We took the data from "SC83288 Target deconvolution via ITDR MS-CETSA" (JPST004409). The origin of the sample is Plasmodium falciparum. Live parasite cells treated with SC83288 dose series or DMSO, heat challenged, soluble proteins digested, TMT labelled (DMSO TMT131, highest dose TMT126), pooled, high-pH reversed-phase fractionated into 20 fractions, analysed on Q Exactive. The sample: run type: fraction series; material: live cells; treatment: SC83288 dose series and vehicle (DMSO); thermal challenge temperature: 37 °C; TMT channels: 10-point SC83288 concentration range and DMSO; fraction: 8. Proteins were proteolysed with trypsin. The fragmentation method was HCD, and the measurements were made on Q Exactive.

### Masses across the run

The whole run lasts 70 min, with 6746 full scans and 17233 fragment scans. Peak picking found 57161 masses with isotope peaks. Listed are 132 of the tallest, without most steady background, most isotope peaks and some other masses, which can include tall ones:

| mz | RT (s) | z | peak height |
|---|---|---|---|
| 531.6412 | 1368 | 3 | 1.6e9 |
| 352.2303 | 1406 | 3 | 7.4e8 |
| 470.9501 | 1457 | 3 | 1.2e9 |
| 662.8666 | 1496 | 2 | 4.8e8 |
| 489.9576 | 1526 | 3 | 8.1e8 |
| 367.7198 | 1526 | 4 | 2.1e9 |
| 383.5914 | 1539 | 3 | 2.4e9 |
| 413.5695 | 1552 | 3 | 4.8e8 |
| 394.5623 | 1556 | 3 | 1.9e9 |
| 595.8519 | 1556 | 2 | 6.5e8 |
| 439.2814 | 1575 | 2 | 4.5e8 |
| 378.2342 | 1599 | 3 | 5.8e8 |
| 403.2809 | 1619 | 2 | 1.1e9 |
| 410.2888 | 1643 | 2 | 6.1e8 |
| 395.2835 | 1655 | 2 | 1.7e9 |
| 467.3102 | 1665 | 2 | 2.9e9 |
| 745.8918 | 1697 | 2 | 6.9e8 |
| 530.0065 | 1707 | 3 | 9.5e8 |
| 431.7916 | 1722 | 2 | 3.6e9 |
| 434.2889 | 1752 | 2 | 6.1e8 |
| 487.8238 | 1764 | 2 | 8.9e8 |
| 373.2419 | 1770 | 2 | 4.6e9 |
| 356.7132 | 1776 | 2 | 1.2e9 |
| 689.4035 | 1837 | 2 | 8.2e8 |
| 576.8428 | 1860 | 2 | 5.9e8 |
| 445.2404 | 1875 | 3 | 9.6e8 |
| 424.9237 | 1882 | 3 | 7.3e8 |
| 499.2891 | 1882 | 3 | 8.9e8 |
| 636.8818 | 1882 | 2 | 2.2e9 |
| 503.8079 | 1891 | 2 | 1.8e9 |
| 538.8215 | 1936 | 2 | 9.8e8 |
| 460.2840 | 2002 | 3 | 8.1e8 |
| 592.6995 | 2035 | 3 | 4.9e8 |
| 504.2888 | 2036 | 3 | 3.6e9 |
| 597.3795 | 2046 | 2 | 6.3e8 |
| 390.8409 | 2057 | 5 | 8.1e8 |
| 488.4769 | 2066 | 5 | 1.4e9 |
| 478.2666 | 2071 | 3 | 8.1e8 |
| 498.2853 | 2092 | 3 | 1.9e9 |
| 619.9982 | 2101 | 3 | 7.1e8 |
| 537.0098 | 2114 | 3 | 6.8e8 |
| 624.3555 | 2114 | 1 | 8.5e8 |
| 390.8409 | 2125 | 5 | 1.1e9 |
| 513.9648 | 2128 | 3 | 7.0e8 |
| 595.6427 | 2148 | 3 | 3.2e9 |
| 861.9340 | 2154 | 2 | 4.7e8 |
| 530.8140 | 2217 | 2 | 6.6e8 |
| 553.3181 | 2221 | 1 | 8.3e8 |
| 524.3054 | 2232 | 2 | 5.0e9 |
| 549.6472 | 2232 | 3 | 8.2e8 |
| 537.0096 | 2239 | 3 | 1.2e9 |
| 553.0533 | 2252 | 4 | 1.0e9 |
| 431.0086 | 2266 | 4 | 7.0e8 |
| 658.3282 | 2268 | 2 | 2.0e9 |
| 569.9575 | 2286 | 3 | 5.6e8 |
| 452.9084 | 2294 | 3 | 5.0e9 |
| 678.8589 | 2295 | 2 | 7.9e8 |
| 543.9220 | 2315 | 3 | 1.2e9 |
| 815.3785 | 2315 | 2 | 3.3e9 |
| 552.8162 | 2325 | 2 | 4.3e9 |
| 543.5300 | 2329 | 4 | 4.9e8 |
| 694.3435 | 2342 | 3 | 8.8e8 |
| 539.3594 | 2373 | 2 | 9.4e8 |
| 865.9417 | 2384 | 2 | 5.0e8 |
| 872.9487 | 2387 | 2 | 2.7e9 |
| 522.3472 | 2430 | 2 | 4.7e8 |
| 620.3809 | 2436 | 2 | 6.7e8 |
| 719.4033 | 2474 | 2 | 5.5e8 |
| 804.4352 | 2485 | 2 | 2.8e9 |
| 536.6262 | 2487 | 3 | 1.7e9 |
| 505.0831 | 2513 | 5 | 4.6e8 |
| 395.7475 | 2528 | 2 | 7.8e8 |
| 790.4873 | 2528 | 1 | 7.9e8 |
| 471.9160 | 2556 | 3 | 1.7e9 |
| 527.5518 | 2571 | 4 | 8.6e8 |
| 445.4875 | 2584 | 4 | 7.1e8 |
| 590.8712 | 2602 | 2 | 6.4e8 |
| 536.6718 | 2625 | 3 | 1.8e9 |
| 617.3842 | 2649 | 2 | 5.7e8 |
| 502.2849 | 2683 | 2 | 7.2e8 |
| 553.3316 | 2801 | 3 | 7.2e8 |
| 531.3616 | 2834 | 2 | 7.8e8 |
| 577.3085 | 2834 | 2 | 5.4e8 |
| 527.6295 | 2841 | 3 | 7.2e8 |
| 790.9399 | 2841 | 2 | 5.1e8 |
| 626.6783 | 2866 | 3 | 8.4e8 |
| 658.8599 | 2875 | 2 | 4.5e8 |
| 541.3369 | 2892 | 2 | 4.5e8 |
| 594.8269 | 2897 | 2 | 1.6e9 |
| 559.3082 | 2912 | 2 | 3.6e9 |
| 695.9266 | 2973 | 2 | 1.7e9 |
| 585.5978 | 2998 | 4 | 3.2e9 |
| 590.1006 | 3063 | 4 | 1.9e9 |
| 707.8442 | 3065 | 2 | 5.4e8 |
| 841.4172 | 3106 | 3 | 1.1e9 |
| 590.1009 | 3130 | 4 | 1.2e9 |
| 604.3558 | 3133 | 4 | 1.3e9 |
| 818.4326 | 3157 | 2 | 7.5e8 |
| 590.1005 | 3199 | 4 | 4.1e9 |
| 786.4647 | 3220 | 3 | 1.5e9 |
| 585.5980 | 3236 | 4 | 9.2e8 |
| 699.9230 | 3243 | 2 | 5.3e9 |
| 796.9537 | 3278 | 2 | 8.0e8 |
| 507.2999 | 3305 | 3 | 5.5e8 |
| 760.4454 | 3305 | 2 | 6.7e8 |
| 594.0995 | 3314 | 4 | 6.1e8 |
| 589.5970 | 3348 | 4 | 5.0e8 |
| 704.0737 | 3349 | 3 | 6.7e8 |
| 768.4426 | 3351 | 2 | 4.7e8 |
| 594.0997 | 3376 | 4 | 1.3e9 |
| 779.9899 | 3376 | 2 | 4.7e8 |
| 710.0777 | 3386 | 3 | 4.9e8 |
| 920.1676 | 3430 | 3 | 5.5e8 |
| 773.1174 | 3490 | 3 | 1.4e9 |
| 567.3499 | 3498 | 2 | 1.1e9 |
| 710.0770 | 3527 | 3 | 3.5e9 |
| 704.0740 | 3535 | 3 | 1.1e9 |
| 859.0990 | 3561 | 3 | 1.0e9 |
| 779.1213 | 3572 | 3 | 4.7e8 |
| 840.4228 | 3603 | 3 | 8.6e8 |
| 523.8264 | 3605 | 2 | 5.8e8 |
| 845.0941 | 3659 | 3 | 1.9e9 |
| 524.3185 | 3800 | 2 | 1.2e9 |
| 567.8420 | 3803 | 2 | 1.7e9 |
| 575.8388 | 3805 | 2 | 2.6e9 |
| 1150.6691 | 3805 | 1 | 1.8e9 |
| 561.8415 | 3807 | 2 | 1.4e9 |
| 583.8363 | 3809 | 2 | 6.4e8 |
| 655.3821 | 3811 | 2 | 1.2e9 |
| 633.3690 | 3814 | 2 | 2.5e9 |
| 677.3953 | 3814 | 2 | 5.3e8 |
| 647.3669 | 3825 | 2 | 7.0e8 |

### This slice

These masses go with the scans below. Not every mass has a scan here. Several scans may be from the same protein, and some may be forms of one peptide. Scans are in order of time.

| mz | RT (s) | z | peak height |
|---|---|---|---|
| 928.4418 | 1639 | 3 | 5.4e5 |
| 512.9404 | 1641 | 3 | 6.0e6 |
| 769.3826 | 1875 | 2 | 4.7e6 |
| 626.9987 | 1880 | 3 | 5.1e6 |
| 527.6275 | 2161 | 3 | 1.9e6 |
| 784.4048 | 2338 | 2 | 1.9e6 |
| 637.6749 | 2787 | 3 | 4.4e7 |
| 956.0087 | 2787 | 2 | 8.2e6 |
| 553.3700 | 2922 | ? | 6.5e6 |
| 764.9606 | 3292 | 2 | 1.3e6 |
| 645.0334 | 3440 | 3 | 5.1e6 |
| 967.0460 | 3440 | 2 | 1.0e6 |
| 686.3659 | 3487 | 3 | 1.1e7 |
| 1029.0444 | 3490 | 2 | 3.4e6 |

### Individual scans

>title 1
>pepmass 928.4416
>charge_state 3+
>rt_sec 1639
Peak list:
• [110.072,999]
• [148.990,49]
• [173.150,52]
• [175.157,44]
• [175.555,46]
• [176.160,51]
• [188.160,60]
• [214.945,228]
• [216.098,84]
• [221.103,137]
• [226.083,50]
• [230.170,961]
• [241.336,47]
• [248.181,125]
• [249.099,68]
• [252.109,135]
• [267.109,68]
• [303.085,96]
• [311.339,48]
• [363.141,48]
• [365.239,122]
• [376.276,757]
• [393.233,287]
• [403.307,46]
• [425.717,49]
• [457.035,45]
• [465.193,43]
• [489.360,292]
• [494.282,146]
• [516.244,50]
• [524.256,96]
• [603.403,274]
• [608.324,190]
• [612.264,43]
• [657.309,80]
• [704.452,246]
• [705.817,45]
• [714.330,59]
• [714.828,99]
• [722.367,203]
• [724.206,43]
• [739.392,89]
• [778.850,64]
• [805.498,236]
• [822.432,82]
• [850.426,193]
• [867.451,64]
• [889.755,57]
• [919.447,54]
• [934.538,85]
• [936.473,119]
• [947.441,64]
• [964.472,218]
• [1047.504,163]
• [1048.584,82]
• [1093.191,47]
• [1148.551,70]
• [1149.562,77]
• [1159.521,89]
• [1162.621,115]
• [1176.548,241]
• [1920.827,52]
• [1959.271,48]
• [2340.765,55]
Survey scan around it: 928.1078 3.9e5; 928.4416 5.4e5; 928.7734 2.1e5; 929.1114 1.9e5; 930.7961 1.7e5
Peak labels: 376.276 = y(1), 489.360 = y(2), 603.403 = y(3), 704.452 = y(4), 805.498 = y(5), 934.538 = y(6), 1048.584 = y(7), 1162.621 = y(8), 393.233 = b(1), 494.282 = b(2), 608.324 = b(3), 722.367 = b(4), 850.426 = b(5), 964.472 = b(6), 947.441 = b(6)-17, 1047.504 = b(7)-64, 1176.548 = b(8)-64, 365.239 = a(1), 822.432 = a(5), 936.473 = a(6), 216.098 = internal TN, 249.099 = internal EH-18, 252.109 = internal HN, 267.109 = internal EH, 110.072 = immonium H, 230.170 = intact tag
Top hit: [TMT6plex]-YTNNQNM[Oxidation]EHNENNETTNIK[TMT6plex] with an M+1 precursor
Certainty: 0.95
Lower-ranked matches: none

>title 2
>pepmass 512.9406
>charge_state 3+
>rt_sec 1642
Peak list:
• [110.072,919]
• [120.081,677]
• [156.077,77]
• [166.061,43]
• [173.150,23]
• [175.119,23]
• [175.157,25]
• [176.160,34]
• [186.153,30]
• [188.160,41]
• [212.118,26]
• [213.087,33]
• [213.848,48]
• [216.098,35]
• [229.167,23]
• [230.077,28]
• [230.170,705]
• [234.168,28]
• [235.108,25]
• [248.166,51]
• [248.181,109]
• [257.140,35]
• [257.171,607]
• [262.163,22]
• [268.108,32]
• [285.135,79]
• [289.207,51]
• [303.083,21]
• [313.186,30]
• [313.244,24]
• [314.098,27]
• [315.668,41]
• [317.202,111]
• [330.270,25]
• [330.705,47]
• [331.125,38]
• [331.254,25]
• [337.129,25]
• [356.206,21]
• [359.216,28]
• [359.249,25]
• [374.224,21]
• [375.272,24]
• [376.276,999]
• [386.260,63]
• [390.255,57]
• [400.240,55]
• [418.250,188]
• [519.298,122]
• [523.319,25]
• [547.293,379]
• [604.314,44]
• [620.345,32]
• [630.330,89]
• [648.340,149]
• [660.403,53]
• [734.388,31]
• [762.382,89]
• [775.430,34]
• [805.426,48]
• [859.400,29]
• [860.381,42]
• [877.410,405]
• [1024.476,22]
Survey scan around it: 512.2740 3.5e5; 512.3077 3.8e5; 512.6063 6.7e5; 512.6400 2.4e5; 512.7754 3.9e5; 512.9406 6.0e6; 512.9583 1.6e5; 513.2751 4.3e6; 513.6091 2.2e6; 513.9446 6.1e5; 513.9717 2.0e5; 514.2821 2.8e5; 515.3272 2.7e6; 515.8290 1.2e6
Peak labels: 376.276 = y(1), 257.171 = y(2)^2, 660.403 = y(3), 330.705 = y(3)^2, 775.430 = y(4), 317.202 = b(1), 418.250 = b(2), 547.293 = b(3), 648.340 = b(4), 762.382 = b(5), 877.410 = b(6), 1024.476 = b(7), 359.249 = y(1)-17, 400.240 = b(2)-18, 630.330 = b(4)-18, 859.400 = b(6)-18, 860.381 = b(6)-17, 289.207 = a(1), 390.255 = a(2), 519.298 = a(3), 620.345 = a(4), 734.388 = a(5), 216.098 = internal TN, 230.077 = internal ND, 257.140 = internal FH-28, 285.135 = internal FH, 331.125 = internal TND, 110.072 = immonium H, 120.081 = immonium F, 230.170 = intact tag
Top hit: [TMT6plex]-STETNDFHK[TMT6plex]
Certainty: 0.99
Lower-ranked matches: none

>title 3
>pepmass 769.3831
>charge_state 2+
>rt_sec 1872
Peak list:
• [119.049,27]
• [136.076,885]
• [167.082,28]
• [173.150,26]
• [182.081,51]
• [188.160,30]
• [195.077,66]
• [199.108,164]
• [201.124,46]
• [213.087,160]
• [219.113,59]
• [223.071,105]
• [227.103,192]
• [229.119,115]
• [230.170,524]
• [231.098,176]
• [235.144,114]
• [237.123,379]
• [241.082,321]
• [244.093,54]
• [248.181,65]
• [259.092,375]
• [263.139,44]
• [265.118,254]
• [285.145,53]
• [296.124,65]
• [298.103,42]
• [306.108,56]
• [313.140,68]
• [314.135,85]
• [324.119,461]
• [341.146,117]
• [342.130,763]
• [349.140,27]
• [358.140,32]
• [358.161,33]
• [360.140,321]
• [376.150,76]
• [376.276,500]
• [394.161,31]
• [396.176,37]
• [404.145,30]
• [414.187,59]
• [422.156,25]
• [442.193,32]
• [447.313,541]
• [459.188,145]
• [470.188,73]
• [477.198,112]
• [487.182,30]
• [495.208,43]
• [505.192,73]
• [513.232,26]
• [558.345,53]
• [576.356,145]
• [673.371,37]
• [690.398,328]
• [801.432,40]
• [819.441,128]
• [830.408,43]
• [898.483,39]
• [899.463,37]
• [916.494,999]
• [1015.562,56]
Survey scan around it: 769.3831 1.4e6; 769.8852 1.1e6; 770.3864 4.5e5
Peak labels: 376.276 = y(1), 447.313 = y(2), 576.356 = y(3), 690.398 = y(4), 819.441 = y(5), 916.494 = y(6), 1015.562 = y(7), 259.092 = b(2), 360.140 = b(3), 558.345 = y(3)-18, 673.371 = y(4)-17, 801.432 = y(5)-18, 898.483 = y(6)-18, 899.463 = y(6)-17, 241.082 = b(2)-18, 342.130 = b(3)-18, 505.192 = b(4)-18, 231.098 = a(2), 199.108 = internal PE-28, 227.103 = internal PE, 235.144 = internal YV-28, 237.123 = internal TY-28, 244.093 = internal EN, 263.139 = internal YV, 265.118 = internal TY, 341.146 = internal PEN, 376.150 = internal ETY-18, 394.161 = internal ETY, 470.188 = internal PENE, 136.076 = immonium Y, 230.170 = intact tag
Top hit: EETYVPENEAK[TMT6plex]
Certainty: 0.99
Lower-ranked matches: none

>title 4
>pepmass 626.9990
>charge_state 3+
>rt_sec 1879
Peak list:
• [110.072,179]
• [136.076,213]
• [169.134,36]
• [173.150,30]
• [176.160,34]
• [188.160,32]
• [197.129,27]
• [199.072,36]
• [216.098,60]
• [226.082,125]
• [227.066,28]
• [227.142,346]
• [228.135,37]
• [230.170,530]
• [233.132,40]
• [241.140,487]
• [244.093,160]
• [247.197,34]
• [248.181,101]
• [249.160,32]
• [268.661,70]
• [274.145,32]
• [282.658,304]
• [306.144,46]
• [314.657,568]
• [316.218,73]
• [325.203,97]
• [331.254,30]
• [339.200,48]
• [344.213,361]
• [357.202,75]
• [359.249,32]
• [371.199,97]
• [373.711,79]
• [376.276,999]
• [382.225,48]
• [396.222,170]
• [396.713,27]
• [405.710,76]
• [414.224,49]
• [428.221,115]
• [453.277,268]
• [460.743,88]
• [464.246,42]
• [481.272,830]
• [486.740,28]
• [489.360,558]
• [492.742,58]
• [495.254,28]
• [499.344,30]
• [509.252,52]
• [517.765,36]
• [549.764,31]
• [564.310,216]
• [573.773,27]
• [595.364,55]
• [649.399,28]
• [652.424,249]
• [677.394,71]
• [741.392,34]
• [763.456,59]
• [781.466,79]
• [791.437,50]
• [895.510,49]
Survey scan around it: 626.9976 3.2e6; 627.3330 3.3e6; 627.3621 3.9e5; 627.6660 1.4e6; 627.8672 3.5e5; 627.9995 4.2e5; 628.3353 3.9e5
Peak labels: 376.276 = y(1), 489.360 = y(2), 652.424 = y(3), 781.466 = y(4), 895.510 = y(5), 344.213 = b(1), 481.272 = b(2), 241.140 = b(2)^2, 314.657 = b(3)^2, 741.392 = b(4), 371.199 = b(4)^2, 428.221 = b(5)^2, 492.742 = b(6)^2, 549.764 = b(7)^2, 359.249 = y(1)-17, 763.456 = y(4)-18, 464.246 = b(2)-17, 564.310 = b(3)-64, 306.144 = b(3)-17^2, 677.394 = b(4)-64, 791.437 = b(5)-64, 316.218 = a(1), 453.277 = a(2), 216.098 = internal NE-28, 226.082 = internal NE-18, 228.135 = internal LN, 244.093 = internal NE, 110.072 = immonium H, 136.076 = immonium Y, 230.170 = intact tag
Top hit: [TMT6plex]-NHM[Oxidation]LNENEYIK[TMT6plex]
Certainty: 0.99
Lower-ranked matches: none

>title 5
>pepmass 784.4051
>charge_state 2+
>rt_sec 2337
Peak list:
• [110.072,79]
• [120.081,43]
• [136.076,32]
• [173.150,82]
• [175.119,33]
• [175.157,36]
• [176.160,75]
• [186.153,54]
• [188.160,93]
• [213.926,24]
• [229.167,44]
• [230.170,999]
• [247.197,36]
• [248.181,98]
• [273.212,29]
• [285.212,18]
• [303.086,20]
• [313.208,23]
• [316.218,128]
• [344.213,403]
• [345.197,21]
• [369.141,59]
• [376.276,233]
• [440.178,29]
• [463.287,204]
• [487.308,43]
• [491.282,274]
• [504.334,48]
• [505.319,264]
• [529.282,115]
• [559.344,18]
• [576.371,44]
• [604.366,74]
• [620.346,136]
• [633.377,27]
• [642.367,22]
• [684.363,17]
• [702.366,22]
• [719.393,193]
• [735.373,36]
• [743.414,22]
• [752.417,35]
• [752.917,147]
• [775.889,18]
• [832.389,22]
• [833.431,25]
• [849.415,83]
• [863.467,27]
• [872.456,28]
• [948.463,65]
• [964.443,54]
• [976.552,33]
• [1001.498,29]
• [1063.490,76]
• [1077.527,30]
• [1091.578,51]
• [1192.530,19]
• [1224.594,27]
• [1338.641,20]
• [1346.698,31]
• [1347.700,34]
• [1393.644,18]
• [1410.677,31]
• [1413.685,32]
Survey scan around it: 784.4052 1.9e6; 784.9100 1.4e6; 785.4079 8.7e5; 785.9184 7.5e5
Peak labels: 376.276 = y(1), 505.319 = y(2), 620.346 = y(3), 735.373 = y(4), 849.415 = y(5), 964.443 = y(6), 1077.527 = y(7), 1224.594 = y(8), 344.213 = b(1), 491.282 = b(2), 604.366 = b(3), 719.393 = b(4), 833.431 = b(5), 948.463 = b(6), 1063.490 = b(7), 1192.530 = b(8), 487.308 = y(2)-18, 832.389 = y(5)-17, 702.366 = b(4)-17, 316.218 = a(1), 463.287 = a(2), 576.371 = a(3), 775.889 = precursor-17^2, 120.081 = immonium F, 230.170 = intact tag
Top hit: [TMT6plex]-NFIN[Deamidated]NDDEK[TMT6plex]
Certainty: 0.99
Lower-ranked matches: none

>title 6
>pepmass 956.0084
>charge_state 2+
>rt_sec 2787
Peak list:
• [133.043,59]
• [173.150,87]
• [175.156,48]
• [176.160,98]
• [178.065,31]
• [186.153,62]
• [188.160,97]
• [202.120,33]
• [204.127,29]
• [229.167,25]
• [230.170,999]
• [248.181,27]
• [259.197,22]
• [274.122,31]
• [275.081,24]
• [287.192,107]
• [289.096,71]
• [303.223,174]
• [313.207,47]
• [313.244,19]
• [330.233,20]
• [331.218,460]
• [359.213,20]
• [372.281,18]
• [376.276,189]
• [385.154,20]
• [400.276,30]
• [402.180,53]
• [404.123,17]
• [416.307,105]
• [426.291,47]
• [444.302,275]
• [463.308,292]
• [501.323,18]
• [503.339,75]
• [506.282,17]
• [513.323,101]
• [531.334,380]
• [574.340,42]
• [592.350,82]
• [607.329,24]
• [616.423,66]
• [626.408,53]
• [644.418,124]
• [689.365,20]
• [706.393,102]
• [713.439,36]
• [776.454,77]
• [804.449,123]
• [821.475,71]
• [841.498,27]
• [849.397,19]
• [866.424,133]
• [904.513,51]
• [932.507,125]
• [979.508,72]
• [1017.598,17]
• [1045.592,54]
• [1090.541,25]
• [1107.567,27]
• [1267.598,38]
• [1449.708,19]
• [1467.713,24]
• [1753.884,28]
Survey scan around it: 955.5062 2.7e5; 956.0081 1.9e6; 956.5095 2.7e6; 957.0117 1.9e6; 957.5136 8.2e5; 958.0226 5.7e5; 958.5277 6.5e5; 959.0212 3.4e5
Peak labels: 376.276 = y(1), 463.308 = y(2), 592.350 = y(3), 706.393 = y(4), 866.424 = y(5), 979.508 = y(6), 1107.567 = y(7), 1267.598 = y(8), 1467.713 = y(10), 331.218 = b(1), 444.302 = b(2), 531.334 = b(3), 644.418 = b(4), 804.449 = b(5), 932.507 = b(6), 1045.592 = b(7), 574.340 = y(3)-18, 689.365 = y(4)-17, 849.397 = y(5)-17, 1090.541 = y(7)-17, 1449.708 = y(10)-18, 426.291 = b(2)-18, 513.323 = b(3)-18, 626.408 = b(4)-18, 303.223 = a(1), 416.307 = a(2), 503.339 = a(3), 616.423 = a(4), 776.454 = a(5), 904.513 = a(6), 1017.598 = a(7), 274.122 = internal LC[Carbamidomethyl], 275.081 = internal C[Carbamidomethyl]N, 289.096 = internal C[Carbamidomethyl]Q, 402.180 = internal LC[Carbamidomethyl]Q, 404.123 = internal C[Carbamidomethyl]NE, 133.043 = immonium C(cam), 230.170 = intact tag
Top hit: [TMT6plex]-TLSLC[Carbamidomethyl]QLC[Carbamidomethyl]NESK[TMT6plex]
Certainty: 0.99
Lower-ranked matches: none

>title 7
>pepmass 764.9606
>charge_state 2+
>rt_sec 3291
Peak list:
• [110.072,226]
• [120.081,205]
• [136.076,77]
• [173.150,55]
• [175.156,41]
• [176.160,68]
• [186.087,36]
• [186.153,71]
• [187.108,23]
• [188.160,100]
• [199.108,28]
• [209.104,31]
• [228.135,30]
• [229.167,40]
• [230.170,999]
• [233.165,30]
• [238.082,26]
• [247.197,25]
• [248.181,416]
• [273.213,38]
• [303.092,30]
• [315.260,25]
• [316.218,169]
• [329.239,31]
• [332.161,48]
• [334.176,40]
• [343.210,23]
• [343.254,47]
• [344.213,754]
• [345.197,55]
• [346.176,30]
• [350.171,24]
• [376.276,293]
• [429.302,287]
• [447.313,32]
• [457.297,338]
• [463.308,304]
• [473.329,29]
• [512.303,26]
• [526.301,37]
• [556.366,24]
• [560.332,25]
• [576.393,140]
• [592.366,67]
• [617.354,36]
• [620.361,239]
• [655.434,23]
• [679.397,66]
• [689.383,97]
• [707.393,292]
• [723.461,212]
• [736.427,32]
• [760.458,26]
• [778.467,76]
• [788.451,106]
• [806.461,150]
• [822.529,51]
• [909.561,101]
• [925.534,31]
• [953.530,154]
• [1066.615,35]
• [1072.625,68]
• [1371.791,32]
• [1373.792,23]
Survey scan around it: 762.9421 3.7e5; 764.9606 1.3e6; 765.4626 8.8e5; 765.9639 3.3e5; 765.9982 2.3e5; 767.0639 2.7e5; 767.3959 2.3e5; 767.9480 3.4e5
Peak labels: 376.276 = y(1), 463.308 = y(2), 576.393 = y(3), 723.461 = y(4), 822.529 = y(5), 909.561 = y(6), 1072.625 = y(7), 344.213 = b(1), 457.297 = b(2), 620.361 = b(3), 707.393 = b(4), 806.461 = b(5), 953.530 = b(6), 1066.615 = b(7), 689.383 = b(4)-18, 788.451 = b(5)-18, 316.218 = a(1), 429.302 = a(2), 592.366 = a(3), 679.397 = a(4), 778.467 = a(5), 925.534 = a(6), 187.108 = internal SV, 332.161 = internal YSV-18, 334.176 = internal SVF, 350.171 = internal YSV, 120.081 = immonium F, 136.076 = immonium Y, 230.170 = intact tag
Top hit: [TMT6plex]-NIYSVFISK[TMT6plex]
Certainty: 0.99
Lower-ranked matches: none

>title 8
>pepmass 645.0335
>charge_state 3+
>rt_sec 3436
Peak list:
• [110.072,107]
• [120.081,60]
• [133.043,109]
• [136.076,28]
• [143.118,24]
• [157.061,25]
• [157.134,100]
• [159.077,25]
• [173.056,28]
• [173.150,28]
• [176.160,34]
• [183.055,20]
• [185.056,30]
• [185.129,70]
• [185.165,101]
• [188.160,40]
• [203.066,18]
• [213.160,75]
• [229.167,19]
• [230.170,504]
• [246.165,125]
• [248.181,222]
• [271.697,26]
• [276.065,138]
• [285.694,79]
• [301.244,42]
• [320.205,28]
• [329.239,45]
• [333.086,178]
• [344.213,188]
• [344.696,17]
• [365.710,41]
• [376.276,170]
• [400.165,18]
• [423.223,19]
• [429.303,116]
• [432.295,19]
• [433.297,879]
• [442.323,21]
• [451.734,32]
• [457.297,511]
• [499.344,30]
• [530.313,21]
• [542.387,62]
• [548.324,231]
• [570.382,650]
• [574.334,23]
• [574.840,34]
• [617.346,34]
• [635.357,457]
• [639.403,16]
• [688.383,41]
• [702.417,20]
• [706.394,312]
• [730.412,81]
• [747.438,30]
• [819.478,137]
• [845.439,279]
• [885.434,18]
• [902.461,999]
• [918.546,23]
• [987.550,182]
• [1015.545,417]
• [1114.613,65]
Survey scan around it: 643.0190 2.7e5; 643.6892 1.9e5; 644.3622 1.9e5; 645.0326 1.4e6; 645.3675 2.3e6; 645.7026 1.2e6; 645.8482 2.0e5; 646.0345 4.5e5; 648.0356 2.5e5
Peak labels: 376.276 = y(1), 433.297 = y(2), 548.324 = y(3), 635.357 = y(4), 706.394 = y(5), 819.478 = y(6), 918.546 = y(7), 344.213 = b(1), 457.297 = b(2), 570.382 = b(3), 730.412 = b(4), 845.439 = b(5), 902.461 = b(6), 1015.545 = b(7), 1114.613 = b(8), 530.313 = y(3)-18, 617.346 = y(4)-18, 688.383 = y(5)-18, 344.696 = y(5)-18^2, 885.434 = b(6)-17, 429.303 = a(2), 542.387 = a(3), 702.417 = a(4), 987.550 = a(7), 157.134 = internal LA-28, 159.077 = internal AS, 173.056 = internal N[Deamidated]G, 185.056 = internal SD-18, 185.129 = internal LA, 185.165 = internal LV-28, 203.066 = internal SD, 213.160 = internal LV, 276.065 = internal C[Carbamidomethyl]N[Deamidated], 333.086 = internal C[Carbamidomethyl]N[Deamidated]G, 133.043 = immonium C(cam), 230.170 = intact tag
Top hit: [TMT6plex]-NLIC[Carbamidomethyl]N[Deamidated]GLVLASDGK[TMT6plex]
Certainty: 0.99
Lower-ranked matches: none

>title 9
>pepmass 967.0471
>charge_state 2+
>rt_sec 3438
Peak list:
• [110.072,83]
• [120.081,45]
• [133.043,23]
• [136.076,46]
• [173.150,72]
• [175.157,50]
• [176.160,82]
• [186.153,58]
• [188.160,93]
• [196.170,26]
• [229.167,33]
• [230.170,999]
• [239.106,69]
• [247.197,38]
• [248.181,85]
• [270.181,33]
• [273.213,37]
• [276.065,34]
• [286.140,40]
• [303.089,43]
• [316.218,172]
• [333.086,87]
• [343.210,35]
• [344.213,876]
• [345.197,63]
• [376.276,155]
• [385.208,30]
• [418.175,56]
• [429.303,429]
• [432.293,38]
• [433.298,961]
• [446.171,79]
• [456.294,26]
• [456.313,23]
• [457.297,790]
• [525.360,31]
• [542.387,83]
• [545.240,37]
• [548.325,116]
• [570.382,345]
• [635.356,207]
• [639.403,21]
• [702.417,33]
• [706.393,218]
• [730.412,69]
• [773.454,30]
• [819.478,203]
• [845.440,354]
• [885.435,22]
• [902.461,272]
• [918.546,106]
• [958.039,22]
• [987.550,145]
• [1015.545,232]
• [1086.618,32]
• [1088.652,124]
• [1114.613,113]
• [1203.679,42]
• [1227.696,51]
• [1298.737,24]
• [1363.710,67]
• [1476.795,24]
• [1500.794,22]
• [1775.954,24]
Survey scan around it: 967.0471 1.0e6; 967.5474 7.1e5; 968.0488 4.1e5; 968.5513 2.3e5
The same neutral mass as scan 8, at another charge and at about the same time. Recurring here: scan 8's b(8), y(1), y(2), y(3), y(4), y(5), y(6) and y(7).
Peak labels: 376.276 = y(1), 433.298 = y(2), 548.325 = y(3), 635.356 = y(4), 706.393 = y(5), 819.478 = y(6), 918.546 = y(7), 1088.652 = y(9), 1203.679 = y(10), 1363.710 = y(11), 1476.795 = y(12), 344.213 = b(1), 457.297 = b(2), 570.382 = b(3), 730.412 = b(4), 845.440 = b(5), 902.461 = b(6), 1015.545 = b(7), 1114.613 = b(8), 1227.696 = b(9), 1298.737 = b(10), 1500.794 = b(12), 885.435 = b(6)-17, 316.218 = a(1), 429.303 = a(2), 542.387 = a(3), 702.417 = a(4), 987.550 = a(7), 1086.618 = a(8), 958.039 = precursor-18^2, 270.181 = internal GLV, 276.065 = internal C[Carbamidomethyl]N[Deamidated], 286.140 = internal N[Deamidated]GL, 333.086 = internal C[Carbamidomethyl]N[Deamidated]G, 385.208 = internal N[Deamidated]GLV, 446.171 = internal IC[Carbamidomethyl]N[Deamidated]G, 133.043 = immonium C(cam), 230.170 = intact tag
Top hit: [TMT6plex]-NLIC[Carbamidomethyl]N[Deamidated]GLVLASDGK[TMT6plex]
Certainty: 0.99
Lower-ranked matches: none

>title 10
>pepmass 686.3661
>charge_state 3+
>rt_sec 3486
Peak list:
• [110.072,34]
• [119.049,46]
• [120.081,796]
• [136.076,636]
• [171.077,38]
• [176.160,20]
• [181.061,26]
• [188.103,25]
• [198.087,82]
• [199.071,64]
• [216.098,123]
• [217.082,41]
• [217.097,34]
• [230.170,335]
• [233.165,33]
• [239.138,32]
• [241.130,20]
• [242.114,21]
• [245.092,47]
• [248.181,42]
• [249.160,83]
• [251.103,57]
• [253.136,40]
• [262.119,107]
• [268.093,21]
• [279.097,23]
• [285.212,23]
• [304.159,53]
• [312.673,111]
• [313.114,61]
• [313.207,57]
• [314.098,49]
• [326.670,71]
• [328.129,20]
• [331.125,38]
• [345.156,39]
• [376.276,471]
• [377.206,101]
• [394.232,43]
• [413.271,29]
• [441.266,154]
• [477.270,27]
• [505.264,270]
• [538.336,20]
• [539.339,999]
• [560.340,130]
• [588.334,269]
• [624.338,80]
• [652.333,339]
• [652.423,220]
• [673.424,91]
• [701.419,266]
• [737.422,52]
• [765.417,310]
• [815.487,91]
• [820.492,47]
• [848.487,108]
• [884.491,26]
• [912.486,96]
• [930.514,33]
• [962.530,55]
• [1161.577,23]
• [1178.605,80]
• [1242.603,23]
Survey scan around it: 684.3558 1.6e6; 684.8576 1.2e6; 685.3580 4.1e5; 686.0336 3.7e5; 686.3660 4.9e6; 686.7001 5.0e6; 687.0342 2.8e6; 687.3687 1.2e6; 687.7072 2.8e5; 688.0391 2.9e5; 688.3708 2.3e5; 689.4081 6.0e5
Peak labels: 376.276 = y(1), 539.339 = y(2), 652.423 = y(3), 815.487 = y(4), 930.514 = y(5), 377.206 = b(1), 505.264 = b(2), 652.333 = b(3), 765.417 = b(4), 912.486 = b(5), 1242.603 = b(8), 441.266 = b(2)-64, 588.334 = b(3)-64, 701.419 = b(4)-64, 848.487 = b(5)-64, 962.530 = b(6)-64, 1178.605 = b(8)-64, 477.270 = a(2), 624.338 = a(3), 737.422 = a(4), 884.491 = a(5), 188.103 = internal NT-28, 198.087 = internal NT-18, 199.071 = internal TD-18, 216.098 = internal NT, 217.082 = internal TD, 251.103 = internal DY-28, 262.119 = internal FN, 279.097 = internal DY, 313.114 = internal NTD-18, 331.125 = internal NTD, 120.081 = immonium F, 136.076 = immonium Y, 230.170 = intact tag
Top hit: [TMT6plex]-M[Oxidation]QFLFNTDYIYK[TMT6plex]
Certainty: 0.99
Lower-ranked matches: none

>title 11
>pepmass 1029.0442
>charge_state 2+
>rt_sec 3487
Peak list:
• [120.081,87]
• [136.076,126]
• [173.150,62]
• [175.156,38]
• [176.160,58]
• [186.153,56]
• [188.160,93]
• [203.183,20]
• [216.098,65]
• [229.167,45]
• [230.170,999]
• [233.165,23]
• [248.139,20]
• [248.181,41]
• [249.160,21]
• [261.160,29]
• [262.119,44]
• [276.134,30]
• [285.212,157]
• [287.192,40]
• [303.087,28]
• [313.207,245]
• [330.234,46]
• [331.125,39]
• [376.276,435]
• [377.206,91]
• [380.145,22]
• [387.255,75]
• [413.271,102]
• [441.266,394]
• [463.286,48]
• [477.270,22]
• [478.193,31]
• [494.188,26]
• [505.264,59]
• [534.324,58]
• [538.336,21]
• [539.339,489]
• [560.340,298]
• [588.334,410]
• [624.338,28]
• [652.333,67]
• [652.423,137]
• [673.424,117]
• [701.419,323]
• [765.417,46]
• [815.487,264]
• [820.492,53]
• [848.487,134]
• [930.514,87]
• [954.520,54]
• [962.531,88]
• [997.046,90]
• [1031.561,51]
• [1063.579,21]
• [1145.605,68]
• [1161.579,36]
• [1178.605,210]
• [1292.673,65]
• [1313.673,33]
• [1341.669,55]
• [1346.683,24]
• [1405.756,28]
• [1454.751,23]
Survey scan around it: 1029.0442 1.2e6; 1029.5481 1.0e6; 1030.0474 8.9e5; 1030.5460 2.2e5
The same neutral mass as scan 10, in a different charge state and at about the same time. The peaks in common include scan 10's b(2), b(3), b(4), y(1), y(2), y(3), y(4) and y(5).
Peak labels: 376.276 = y(1), 539.339 = y(2), 652.423 = y(3), 815.487 = y(4), 930.514 = y(5), 1031.561 = y(6), 1145.605 = y(7), 1292.673 = y(8), 1405.756 = y(9), 377.206 = b(1), 505.264 = b(2), 652.333 = b(3), 765.417 = b(4), 441.266 = b(2)-64, 588.334 = b(3)-64, 701.419 = b(4)-64, 848.487 = b(5)-64, 962.531 = b(6)-64, 1063.579 = b(7)-64, 1178.605 = b(8)-64, 1341.669 = b(9)-64, 1454.751 = b(10)-64, 477.270 = a(2), 624.338 = a(3), 997.046 = precursor-64^2, 331.125 = internal NTD, 380.145 = internal TDY, 478.193 = internal FNTD, 494.188 = internal NTDY, 120.081 = immonium F, 136.076 = immonium Y, 230.170 = intact tag
Top hit: [TMT6plex]-M[Oxidation]QFLFNTDYIYK[TMT6plex]
Certainty: 0.99
Lower-ranked matches: none

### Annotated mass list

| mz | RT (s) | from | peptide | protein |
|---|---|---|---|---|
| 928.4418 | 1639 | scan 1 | [TMT6plex]-YTNNQNM[Oxidation]EHNENNETTNIK[TMT6plex] with an M+1 precursor | isoleucine--tRNA ligase (Q8IDZ9) |
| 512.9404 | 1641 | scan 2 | [TMT6plex]-STETNDFHK[TMT6plex] | isoleucine--tRNA ligase (Q8IDZ9) |
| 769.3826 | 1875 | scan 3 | EETYVPENEAK[TMT6plex] | methionine--tRNA ligase (Q8IJ60) |
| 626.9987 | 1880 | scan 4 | [TMT6plex]-NHM[Oxidation]LNENEYIK[TMT6plex] | isoleucine--tRNA ligase (Q8IDZ9) |
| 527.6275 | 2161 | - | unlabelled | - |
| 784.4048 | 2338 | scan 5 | [TMT6plex]-NFIN[Deamidated]NDDEK[TMT6plex] | methionine--tRNA ligase (Q8IJ60) |
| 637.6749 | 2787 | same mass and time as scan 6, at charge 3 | [TMT6plex]-TLSLC[Carbamidomethyl]QLC[Carbamidomethyl]NESK[TMT6plex] | methionine--tRNA ligase (Q8IJ60) |
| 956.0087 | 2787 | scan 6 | [TMT6plex]-TLSLC[Carbamidomethyl]QLC[Carbamidomethyl]NESK[TMT6plex] | methionine--tRNA ligase (Q8IJ60) |
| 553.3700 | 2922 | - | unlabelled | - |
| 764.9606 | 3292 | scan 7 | [TMT6plex]-NIYSVFISK[TMT6plex] | methionine--tRNA ligase (Q8IJ60) |
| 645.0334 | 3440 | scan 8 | [TMT6plex]-NLIC[Carbamidomethyl]N[Deamidated]GLVLASDGK[TMT6plex] | isoleucine--tRNA ligase (Q8IDZ9) |
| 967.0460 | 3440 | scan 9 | [TMT6plex]-NLIC[Carbamidomethyl]N[Deamidated]GLVLASDGK[TMT6plex] | isoleucine--tRNA ligase (Q8IDZ9) |
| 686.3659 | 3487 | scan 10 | [TMT6plex]-M[Oxidation]QFLFNTDYIYK[TMT6plex] | isoleucine--tRNA ligase (Q8IDZ9) |
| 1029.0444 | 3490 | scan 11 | [TMT6plex]-M[Oxidation]QFLFNTDYIYK[TMT6plex] | isoleucine--tRNA ligase (Q8IDZ9) |

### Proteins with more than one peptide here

- Scans 1, 2, 4, 8, 9, 10 and 11: 5 peptides of isoleucine--tRNA ligase (PF3D7_1332900, Q8IDZ9). These scans cover residues 725-733, 769-782, 859-870, 972-990 and 1220-1230 of its 1272 residues.
- Scans 3, 5, 6 and 7: 4 peptides of methionine--tRNA ligase (PF3D7_1034900, Q8IJ60). These scans cover residues 135-143, 202-210, 350-360 and 578-589 of its 889 residues.